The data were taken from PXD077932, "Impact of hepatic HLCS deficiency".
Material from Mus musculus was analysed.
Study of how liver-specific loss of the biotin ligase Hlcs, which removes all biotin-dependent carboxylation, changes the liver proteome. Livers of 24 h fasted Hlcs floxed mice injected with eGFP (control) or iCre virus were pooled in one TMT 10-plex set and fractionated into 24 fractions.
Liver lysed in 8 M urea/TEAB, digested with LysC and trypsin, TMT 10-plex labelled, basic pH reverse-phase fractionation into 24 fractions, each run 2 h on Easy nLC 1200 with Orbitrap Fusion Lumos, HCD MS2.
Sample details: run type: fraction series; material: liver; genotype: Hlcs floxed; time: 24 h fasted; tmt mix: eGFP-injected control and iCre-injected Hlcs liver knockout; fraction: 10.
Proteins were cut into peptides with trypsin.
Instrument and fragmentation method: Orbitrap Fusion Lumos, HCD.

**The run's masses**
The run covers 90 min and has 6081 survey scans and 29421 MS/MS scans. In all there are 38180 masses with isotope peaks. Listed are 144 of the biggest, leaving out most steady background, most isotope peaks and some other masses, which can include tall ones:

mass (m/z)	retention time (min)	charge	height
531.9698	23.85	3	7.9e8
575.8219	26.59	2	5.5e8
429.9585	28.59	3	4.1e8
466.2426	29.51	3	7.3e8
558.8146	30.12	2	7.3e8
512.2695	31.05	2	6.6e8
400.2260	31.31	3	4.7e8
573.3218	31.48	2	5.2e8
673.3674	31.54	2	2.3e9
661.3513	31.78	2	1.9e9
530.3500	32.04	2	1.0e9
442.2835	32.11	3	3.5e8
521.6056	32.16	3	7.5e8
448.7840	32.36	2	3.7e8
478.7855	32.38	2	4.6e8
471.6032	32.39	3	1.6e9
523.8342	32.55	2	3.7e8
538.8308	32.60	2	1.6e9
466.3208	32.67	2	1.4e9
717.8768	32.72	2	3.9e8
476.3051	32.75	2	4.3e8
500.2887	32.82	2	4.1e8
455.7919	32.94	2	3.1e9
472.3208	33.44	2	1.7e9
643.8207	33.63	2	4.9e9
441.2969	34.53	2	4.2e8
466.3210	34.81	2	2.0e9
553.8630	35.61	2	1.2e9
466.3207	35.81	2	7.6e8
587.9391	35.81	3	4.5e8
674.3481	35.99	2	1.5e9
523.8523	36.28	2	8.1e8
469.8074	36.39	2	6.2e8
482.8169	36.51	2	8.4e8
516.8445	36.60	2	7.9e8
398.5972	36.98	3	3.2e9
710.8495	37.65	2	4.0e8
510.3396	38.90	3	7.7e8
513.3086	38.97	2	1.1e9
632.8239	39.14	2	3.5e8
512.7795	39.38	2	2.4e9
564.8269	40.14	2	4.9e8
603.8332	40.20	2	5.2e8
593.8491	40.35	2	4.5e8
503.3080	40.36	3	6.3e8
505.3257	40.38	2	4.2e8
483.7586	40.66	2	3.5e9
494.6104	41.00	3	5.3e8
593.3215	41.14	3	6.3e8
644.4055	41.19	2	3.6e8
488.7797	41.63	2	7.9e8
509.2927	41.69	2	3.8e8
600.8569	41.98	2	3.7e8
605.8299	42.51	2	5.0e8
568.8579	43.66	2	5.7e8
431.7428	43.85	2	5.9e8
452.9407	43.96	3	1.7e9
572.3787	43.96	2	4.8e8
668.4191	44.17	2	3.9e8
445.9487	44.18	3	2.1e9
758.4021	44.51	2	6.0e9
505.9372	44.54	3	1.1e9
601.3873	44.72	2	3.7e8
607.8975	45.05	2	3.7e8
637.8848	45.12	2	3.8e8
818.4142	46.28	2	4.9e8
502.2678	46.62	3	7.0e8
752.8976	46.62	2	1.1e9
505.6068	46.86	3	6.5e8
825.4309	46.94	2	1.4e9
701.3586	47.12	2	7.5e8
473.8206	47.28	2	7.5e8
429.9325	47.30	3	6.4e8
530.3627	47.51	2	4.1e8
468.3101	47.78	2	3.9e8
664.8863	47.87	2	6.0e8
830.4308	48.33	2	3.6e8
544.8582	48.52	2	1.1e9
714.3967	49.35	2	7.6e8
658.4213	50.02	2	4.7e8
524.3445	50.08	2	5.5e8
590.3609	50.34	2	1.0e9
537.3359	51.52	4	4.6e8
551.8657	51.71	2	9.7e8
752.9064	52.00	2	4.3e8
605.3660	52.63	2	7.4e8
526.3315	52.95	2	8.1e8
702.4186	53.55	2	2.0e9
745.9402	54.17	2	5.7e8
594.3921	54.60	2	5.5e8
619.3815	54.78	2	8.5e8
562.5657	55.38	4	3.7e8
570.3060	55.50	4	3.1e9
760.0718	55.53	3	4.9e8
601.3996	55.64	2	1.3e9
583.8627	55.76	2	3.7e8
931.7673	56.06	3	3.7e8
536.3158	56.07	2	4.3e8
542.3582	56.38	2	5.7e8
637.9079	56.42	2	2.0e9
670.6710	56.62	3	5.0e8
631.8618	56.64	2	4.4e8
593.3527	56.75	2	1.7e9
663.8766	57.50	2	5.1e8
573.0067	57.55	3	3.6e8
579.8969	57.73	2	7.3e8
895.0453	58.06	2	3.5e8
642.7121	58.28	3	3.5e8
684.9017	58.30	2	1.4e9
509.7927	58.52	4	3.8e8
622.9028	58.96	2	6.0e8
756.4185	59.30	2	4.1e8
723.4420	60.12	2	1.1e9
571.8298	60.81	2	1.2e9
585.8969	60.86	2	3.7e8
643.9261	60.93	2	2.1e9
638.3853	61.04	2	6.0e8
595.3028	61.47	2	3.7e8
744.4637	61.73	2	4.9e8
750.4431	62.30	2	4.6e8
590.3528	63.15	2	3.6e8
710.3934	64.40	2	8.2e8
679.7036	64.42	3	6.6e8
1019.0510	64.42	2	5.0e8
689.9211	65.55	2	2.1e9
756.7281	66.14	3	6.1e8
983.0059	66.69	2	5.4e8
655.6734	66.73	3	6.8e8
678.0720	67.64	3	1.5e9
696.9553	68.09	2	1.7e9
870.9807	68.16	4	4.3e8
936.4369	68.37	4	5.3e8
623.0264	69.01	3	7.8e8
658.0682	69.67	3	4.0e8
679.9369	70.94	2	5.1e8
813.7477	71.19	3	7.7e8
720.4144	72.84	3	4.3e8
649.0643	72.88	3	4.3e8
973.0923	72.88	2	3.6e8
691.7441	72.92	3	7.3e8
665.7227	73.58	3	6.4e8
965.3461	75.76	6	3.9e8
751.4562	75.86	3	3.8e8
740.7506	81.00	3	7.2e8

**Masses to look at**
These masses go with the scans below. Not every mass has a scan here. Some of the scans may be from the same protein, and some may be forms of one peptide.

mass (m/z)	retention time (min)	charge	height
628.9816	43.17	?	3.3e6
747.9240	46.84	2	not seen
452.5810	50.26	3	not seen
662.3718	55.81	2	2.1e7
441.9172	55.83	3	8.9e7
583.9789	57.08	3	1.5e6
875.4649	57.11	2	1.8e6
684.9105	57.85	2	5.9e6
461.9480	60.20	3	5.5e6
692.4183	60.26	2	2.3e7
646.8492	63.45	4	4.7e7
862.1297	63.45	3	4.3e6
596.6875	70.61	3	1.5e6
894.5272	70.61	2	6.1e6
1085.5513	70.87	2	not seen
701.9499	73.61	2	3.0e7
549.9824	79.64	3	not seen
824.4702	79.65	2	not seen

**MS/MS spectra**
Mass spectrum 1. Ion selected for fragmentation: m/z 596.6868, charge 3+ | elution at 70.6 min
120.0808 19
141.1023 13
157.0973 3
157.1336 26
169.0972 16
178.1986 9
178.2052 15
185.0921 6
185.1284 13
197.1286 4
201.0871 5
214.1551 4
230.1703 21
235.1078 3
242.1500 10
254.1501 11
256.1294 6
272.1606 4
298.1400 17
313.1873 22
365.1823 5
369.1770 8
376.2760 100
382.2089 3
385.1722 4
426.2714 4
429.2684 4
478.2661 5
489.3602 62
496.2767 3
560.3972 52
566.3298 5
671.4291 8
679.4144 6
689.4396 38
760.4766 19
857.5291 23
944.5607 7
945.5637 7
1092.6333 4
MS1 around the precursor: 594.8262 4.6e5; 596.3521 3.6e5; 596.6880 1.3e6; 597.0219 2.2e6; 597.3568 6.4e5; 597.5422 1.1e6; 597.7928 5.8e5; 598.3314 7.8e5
Peak labels: 376.2760 = y1 +K(+229.16), 489.3602 = y2 +L, 560.3972 = y3 +A, 689.4396 = y4 +E, 760.4766 = y5 +A, 857.5291 = y6 +P, 429.2684 = y6^2, 944.5607 = y7 +S, 185.1284 = b2 +AL, 313.1873 = b3 +Q, 426.2714 = b4 +L, 671.4291 = y4-18, 566.3298 = b6-18, 679.4144 = b7-18, 157.1336 = a2, 141.1023 = int. PA-28, 157.0973 = int. SP-28, 169.0972 = int. PA, 185.0921 = int. SP, 201.0871 = int. AE, 214.1551 = int. LQ-28, 235.1078 = int. FS, 242.1500 = int. LQ, 254.1501 = int. LGT-18, 256.1294 = int. SPA, 272.1606 = int. LGT, 298.1400 = int. PAE, 369.1770 = int. PAEA, 385.1722 = int. SPAE, 120.0808 = immonium F, 230.1703 = whole tag, 945.5637 = y7 isotope
Putative IDs:
1) ALQLGTLFSPAEALK(+229.16), 0.99
Protein: Enoyl-CoA delta isomerase 1, mitochondrial (Eci1, P42125)

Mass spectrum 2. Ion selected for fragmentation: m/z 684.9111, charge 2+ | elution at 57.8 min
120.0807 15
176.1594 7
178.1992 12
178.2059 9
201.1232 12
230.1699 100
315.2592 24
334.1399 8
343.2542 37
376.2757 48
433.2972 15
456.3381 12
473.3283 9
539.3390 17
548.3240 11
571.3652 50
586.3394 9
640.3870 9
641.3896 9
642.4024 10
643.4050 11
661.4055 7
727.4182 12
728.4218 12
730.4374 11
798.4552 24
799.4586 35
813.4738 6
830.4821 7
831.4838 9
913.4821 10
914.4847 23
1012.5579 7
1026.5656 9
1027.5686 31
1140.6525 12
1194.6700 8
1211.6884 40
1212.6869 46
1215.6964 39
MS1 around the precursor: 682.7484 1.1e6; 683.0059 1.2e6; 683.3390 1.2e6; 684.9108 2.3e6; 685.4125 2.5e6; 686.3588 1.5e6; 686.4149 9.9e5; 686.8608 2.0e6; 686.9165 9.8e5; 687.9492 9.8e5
Peak labels: 376.2757 = y1 +K(+229.16), 539.3390 = y2 +Y, 640.3870 = y3 +T, 727.4182 = y4 +S, 798.4552 = y5 +A, 913.4821 = y6 +D, 1026.5656 = y7 +L, 343.2542 = b1 +(+229.16)-L, 456.3381 = b2 +L, 571.3652 = b3 +D, 642.4024 = b4 +A, 830.4821 = b6 +ST, 315.2592 = a1, 230.1699 = whole tag
Putative IDs:
1) (+229.16)-LLDASTYK(+229.16), 0.99
Protein: Phosphomevalonate kinase (Pmvk, Q9D1G2)

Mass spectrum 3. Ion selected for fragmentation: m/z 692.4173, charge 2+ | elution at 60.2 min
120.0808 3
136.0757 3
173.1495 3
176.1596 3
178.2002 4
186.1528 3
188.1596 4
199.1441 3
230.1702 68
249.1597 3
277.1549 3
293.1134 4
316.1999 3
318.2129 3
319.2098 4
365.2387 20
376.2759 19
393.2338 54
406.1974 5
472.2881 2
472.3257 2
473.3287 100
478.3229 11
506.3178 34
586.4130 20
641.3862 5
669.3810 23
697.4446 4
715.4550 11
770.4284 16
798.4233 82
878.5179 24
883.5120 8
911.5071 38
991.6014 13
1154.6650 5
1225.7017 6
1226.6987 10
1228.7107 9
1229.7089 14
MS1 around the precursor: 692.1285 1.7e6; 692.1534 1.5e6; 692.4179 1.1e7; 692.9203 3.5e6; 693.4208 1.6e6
Peak labels: 376.2759 = y1 +K(+229.16), 473.3287 = y2 +P, 586.4130 = y3 +L, 715.4550 = y4 +E, 878.5179 = y5 +Y, 991.6014 = y6 +I, 393.2338 = b1 +(+229.16)-Y, 506.3178 = b2 +I, 669.3810 = b3 +Y, 798.4233 = b4 +E, 911.5071 = b5 +L, 697.4446 = y4-18, 365.2387 = a1, 478.3229 = a2, 641.3862 = a3, 770.4284 = a4, 883.5120 = a5, 249.1597 = int. IY-28, 277.1549 = int. IY, 293.1134 = int. YE, 406.1974 = int. IYE, 136.0757 = immonium Y, 230.1702 = whole tag
Putative IDs:
1) (+229.16)-YIYELPK(+229.16), 0.99
Protein: UDP-glucuronosyltransferase (Ugt2b34, Q8K154)

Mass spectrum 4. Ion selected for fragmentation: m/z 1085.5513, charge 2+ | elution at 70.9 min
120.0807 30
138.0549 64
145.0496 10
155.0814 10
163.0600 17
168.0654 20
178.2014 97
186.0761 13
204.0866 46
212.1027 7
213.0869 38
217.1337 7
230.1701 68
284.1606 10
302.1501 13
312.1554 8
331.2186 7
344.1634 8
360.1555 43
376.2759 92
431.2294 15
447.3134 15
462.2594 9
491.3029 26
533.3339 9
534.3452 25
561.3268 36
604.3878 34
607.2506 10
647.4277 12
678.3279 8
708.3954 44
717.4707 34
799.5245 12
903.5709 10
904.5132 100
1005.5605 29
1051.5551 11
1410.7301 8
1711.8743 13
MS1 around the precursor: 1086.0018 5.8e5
Peak labels: no assignments
Putative IDs: no peptide assigned

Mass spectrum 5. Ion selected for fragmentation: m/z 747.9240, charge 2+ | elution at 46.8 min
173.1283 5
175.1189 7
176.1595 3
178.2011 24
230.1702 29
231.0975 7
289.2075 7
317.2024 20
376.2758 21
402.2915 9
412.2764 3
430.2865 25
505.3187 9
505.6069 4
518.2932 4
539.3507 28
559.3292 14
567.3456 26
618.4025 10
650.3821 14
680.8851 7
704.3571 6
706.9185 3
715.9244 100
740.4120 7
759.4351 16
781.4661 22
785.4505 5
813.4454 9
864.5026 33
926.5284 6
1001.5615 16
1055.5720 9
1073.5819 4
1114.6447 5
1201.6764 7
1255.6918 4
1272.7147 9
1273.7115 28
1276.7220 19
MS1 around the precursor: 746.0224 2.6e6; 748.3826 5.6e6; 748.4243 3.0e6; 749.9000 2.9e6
Peak labels: 376.2758 = y1 +K(+229.16), 505.3187 = y2 +E, 618.4025 = y3 +L, 781.4661 = y4 +Y, 317.2024 = b1 +(+229.16)-S, 430.2865 = b2 +L, 567.3456 = b3 +H, 864.5026 = y5-64, 1001.5615 = y6-64, 1114.6447 = y7-64, 412.2764 = b2-18, 650.3821 = b4-64, 813.4454 = b5-64, 926.5284 = b6-64, 1055.5720 = b7-64, 289.2075 = a1, 402.2915 = a2, 539.3507 = a3, 715.9244 = precursor-64^2, 230.1702 = whole tag
Putative IDs:
1) (+229.16)-SLHM(+15.99)YLEK(+229.16), 0.99
Protein: Enoyl-CoA delta isomerase 1, mitochondrial (Eci1, P42125)

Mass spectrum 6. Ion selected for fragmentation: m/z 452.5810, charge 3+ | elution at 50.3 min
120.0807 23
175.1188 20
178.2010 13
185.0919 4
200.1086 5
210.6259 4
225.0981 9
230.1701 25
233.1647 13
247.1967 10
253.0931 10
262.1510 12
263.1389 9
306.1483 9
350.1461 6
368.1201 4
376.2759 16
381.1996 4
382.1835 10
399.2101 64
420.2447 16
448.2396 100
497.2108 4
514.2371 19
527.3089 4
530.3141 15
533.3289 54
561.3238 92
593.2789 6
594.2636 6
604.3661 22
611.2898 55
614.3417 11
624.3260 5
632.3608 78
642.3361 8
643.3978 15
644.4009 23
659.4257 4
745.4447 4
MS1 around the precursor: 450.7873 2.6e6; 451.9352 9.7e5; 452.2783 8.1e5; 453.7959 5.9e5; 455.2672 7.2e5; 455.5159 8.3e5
Peak labels: 175.1188 = y1 +R, 262.1510 = y2 +S, 399.2101 = y3 +H, 200.1086 = y3^2, 514.2371 = y4 +D, 611.2898 = y5 +P, 306.1483 = y5^2, 448.2396 = b1 +(+229.16)-W(+31.99), 561.3238 = b2 +L, 632.3608 = b3 +A, 745.4447 = b4 +I, 381.1996 = y3-18, 382.1835 = y3-17, 497.2108 = y4-17, 593.2789 = y5-18, 594.2636 = y5-17, 420.2447 = a1, 533.3289 = a2, 604.3661 = a3, 225.0981 = int. HS, 253.0931 = int. DH, 350.1461 = int. PDH, 230.1701 = whole tag
Putative IDs:
1) (+229.16)-W(+31.99)LAIPDHSR, 0.90
Protein: Enoyl-CoA delta isomerase 1, mitochondrial (Eci1, P42125)

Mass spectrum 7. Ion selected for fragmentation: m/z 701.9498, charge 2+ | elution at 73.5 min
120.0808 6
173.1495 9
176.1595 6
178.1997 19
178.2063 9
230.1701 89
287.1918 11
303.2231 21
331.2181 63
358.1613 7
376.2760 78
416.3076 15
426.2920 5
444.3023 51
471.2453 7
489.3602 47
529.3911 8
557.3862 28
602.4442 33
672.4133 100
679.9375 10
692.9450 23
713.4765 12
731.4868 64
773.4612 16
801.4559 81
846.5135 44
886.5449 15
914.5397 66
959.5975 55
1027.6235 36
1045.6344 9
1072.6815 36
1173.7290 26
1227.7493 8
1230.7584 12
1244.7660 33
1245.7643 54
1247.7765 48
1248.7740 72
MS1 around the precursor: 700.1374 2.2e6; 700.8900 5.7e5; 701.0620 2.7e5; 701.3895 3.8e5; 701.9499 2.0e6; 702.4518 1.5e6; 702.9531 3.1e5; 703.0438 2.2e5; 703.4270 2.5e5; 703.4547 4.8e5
Peak labels: 376.2760 = y1 +K(+229.16), 489.3602 = y2 +L, 602.4442 = y3 +L, 731.4868 = y4 +E, 846.5135 = y5 +D, 959.5975 = y6 +L, 1072.6815 = y7 +I, 331.2181 = b1 +(+229.16)-T, 444.3023 = b2 +I, 557.3862 = b3 +L, 672.4133 = b4 +D, 801.4559 = b5 +E, 914.5397 = b6 +L, 1027.6235 = b7 +L, 713.4765 = y4-18, 426.2920 = b2-18, 303.2231 = a1, 416.3076 = a2, 529.3911 = a3, 773.4612 = a5, 886.5449 = a6, 692.9450 = precursor-18^2, 358.1613 = int. LDE, 471.2453 = int. ILDE, 230.1701 = whole tag
Putative IDs:
1) (+229.16)-TILDELLK(+229.16), 0.99
Protein: UDP-glucuronosyltransferase (Ugt2b34, Q8K154)

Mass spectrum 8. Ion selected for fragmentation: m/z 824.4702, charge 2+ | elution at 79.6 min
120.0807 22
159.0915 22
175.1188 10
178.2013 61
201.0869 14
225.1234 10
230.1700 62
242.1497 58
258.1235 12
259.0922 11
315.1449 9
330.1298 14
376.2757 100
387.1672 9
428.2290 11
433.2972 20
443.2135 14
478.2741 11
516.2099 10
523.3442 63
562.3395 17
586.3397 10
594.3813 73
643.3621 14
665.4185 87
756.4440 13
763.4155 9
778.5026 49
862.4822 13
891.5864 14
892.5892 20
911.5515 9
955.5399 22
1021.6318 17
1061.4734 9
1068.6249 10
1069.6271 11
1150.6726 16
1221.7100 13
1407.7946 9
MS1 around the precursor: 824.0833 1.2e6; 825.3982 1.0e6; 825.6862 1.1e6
Peak labels: 376.2757 = y1 +K(+229.16), 523.3442 = y2 +F, 594.3813 = y3 +A, 665.4185 = y4 +A, 778.5026 = y5 +I, 891.5864 = y6 +L, 242.1497 = b2 +IQ, 428.2290 = b3 +W, 225.1234 = b2-17, 201.0869 = int. AE, 258.1235 = int. WA, 259.0922 = int. EE, 315.1449 = int. QW, 330.1298 = int. AEE, 387.1672 = int. WAE, 443.2135 = int. AEEL, 516.2099 = int. WAEE, 120.0807 = immonium F, 159.0915 = immonium W, 230.1700 = whole tag
Putative IDs:
1) IQWAEELIAAFK(+229.16), 0.99
Protein: Citramalyl-CoA lyase, mitochondrial (Clybl, Q8R4N0)

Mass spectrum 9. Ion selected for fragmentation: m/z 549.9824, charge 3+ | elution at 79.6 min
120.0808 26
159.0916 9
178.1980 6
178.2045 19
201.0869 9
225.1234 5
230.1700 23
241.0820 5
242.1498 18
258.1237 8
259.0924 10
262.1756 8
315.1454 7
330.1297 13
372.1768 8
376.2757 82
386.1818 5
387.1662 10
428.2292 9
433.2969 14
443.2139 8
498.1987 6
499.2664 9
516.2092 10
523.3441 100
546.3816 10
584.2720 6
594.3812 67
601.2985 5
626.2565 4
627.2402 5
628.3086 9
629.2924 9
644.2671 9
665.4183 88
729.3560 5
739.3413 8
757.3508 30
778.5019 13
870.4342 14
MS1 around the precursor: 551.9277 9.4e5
Same neutral mass as scan 8, in a different charge state and at about the same time. Shared peaks include that scan's b2, b3, y1, y2, y3, y4 and y5.
Peak labels: 376.2757 = y1 +K(+229.16), 523.3441 = y2 +F, 262.1756 = y2^2, 594.3812 = y3 +A, 665.4183 = y4 +A, 778.5019 = y5 +I, 242.1498 = b2 +IQ, 428.2292 = b3 +W, 499.2664 = b4 +A, 628.3086 = b5 +E, 757.3508 = b6 +E, 870.4342 = b7 +L, 225.1234 = b2-17, 739.3413 = b6-18, 729.3560 = a6, 201.0869 = int. AE, 241.0820 = int. EE-18, 258.1237 = int. WA, 259.0924 = int. EE, 315.1454 = int. QW, 330.1297 = int. AEE, 372.1768 = int. EEL, 386.1818 = int. QWA, 387.1662 = int. WAE, 443.2139 = int. AEEL, 516.2092 = int. WAEE, 120.0808 = immonium F, 159.0916 = immonium W, 230.1700 = whole tag
Putative IDs:
1) IQWAEELIAAFK(+229.16), 0.99
Protein: Citramalyl-CoA lyase, mitochondrial (Clybl, Q8R4N0)

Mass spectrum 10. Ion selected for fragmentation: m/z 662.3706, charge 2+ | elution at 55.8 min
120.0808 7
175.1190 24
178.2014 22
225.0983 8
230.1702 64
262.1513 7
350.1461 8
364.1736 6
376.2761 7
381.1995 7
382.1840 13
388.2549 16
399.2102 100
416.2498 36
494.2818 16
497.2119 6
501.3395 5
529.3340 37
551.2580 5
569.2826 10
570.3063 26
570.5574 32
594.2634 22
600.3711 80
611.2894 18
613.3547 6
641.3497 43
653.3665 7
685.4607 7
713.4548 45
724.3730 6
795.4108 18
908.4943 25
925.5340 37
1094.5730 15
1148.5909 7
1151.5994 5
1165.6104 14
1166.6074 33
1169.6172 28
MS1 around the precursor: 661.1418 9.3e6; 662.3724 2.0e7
Against scan 6, the neutral mass is about 31.99 Da lighter. Shared peaks include that scan's y1, y2, y3 and y5. Shifted by that mass: that scan's b1 to 416.2498, b2 to 529.3340, b3 to 600.3711, b4 to 713.4548.
Peak labels: 175.1190 = y1 +R, 262.1513 = y2 +S, 399.2102 = y3 +H, 611.2894 = y5 +PD, 724.3730 = y6 +I, 795.4108 = y7 +A, 908.4943 = y8 +L, 416.2498 = b1 +(+229.16)-W, 529.3340 = b2 +L, 600.3711 = b3 +A, 713.4548 = b4 +I, 925.5340 = b6 +PD, 381.1995 = y3-18, 382.1840 = y3-17, 497.2119 = y4-17, 594.2634 = y5-17, 388.2549 = a1, 501.3395 = a2, 685.4607 = a4, 653.3665 = precursor-18^2, 225.0983 = int. HS, 350.1461 = int. PDH, 230.1702 = whole tag
Putative IDs:
1) (+229.16)-WLAIPDHSR, 0.99
Protein: Enoyl-CoA delta isomerase 1, mitochondrial (Eci1, P42125)

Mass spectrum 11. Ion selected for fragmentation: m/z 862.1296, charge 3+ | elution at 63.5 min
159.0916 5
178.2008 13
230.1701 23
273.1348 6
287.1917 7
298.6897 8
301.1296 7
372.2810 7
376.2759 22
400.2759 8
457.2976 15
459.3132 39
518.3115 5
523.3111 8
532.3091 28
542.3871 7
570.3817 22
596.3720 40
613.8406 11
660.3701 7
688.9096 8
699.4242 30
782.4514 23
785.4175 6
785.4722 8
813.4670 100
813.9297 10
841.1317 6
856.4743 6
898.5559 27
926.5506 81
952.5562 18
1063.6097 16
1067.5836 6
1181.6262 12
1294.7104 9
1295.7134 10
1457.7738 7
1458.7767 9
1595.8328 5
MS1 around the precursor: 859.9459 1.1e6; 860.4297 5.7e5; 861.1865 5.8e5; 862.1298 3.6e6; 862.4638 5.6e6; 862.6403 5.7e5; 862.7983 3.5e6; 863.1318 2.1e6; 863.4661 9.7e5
Peak labels: 376.2759 = y1 +K(+229.16), 523.3111 = y2 +M(+15.99), 660.3701 = y3 +H, 287.1917 = b1 +(+229.16)-G, 400.2759 = b2 +I, 457.2976 = b3 +G, 570.3817 = b4 +I, 699.4242 = b5 +E, 813.4670 = b6 +N, 926.5506 = b7 +I, 1063.6097 = b8 +H, 532.3091 = b8^2, 613.8406 = b9^2 +Y, 459.3132 = y2-64, 596.3720 = y3-64, 782.4514 = y4-64, 952.5562 = y6-64, 1067.5836 = y7-64, 1181.6262 = y8-64, 1294.7104 = y9-64, 1457.7738 = y10-64, 372.2810 = a2, 542.3871 = a4, 785.4722 = a6, 898.5559 = a7, 273.1348 = int. HY-28, 301.1296 = int. HY, 159.0916 = immonium W, 230.1701 = whole tag, 1295.7134 = y9-64 isotope, 1458.7767 = y10-64 isotope
Putative IDs:
1) (+229.16)-GIGIENIHYLNDGLWHM(+15.99)K(+229.16), 0.99
Protein: Malignant T-cell-amplified sequence 1 (Mcts1, Q9DB27) (or a close relative)

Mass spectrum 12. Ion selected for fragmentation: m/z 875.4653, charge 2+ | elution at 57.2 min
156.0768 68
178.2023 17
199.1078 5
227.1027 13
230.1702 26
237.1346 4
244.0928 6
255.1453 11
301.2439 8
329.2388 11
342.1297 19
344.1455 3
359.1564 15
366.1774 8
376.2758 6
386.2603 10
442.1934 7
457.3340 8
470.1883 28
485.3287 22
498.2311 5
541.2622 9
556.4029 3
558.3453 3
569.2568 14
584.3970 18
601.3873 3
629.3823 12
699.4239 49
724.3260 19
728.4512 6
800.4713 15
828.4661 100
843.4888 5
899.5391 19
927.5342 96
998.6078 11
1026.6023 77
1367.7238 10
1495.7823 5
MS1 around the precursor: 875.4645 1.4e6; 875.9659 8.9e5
Peak labels: 156.0768 = y1 +H, 255.1453 = y2 +V, 498.2311 = y4 +DQ, 724.3260 = y6 +PE, 329.2388 = b1 +(+229.16)-V, 386.2603 = b2 +G, 485.3287 = b3 +V, 584.3970 = b4 +V, 699.4239 = b5 +D, 828.4661 = b6 +E, 927.5342 = b7 +V, 1026.6023 = b8 +V, 1367.7238 = b11 +PED, 1495.7823 = b12 +Q, 237.1346 = y2-18, 366.1774 = y3-17, 301.2439 = a1, 457.3340 = a3, 556.4029 = a4, 800.4713 = a6, 899.5391 = a7, 998.6078 = a8, 199.1078 = int. PE-28, 227.1027 = int. PE, 244.0928 = int. DQ, 342.1297 = int. PED, 344.1455 = int. VDE, 470.1883 = int. PEDQ, 569.2568 = int. PEDQV, 230.1702 = whole tag
Putative IDs:
1) (+229.16)-VGVVDEVVPEDQVH, 0.99
Protein: Enoyl-CoA delta isomerase 1, mitochondrial (Eci1, P42125)

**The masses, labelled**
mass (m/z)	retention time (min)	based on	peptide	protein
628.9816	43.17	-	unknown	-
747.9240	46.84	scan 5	(+229.16)-SLHM(+15.99)YLEK(+229.16)	Eci1
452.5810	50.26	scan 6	(+229.16)-W(+31.99)LAIPDHSR	Eci1
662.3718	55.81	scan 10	(+229.16)-WLAIPDHSR	Eci1
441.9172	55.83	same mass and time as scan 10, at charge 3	(+229.16)-WLAIPDHSR	Eci1
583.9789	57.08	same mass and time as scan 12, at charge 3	(+229.16)-VGVVDEVVPEDQVH	Eci1
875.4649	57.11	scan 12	(+229.16)-VGVVDEVVPEDQVH	Eci1
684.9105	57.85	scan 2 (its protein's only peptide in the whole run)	(+229.16)-LLDASTYK(+229.16)	Pmvk (rests on one peptide)
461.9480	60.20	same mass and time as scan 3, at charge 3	(+229.16)-YIYELPK(+229.16)	Ugt2b34
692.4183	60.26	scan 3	(+229.16)-YIYELPK(+229.16)	Ugt2b34
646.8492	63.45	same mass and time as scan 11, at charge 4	(+229.16)-GIGIENIHYLNDGLWHM(+15.99)K(+229.16)	Mcts1 (or a close relative)
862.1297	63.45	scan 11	(+229.16)-GIGIENIHYLNDGLWHM(+15.99)K(+229.16)	Mcts1 (or a close relative)
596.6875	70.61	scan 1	ALQLGTLFSPAEALK(+229.16)	Eci1
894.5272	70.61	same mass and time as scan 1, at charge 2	ALQLGTLFSPAEALK(+229.16)	Eci1
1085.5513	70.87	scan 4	unknown	-
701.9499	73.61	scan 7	(+229.16)-TILDELLK(+229.16)	Ugt2b34
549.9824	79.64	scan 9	IQWAEELIAAFK(+229.16)	Clybl
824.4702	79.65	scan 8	IQWAEELIAAFK(+229.16)	Clybl

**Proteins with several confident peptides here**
- Scans 1, 5, 6, 10 and 12: 4 peptides of Enoyl-CoA delta isomerase 1, mitochondrial (Eci1, P42125). These scans cover residues 192-220, 230-238 and 276-283 of its 289 residues.
- Scans 3 and 7: 2 peptides of UDP-glucuronosyltransferase (Ugt2b34, Q8K154). These scans cover residues 43-50 and 99-105 of its 532 residues.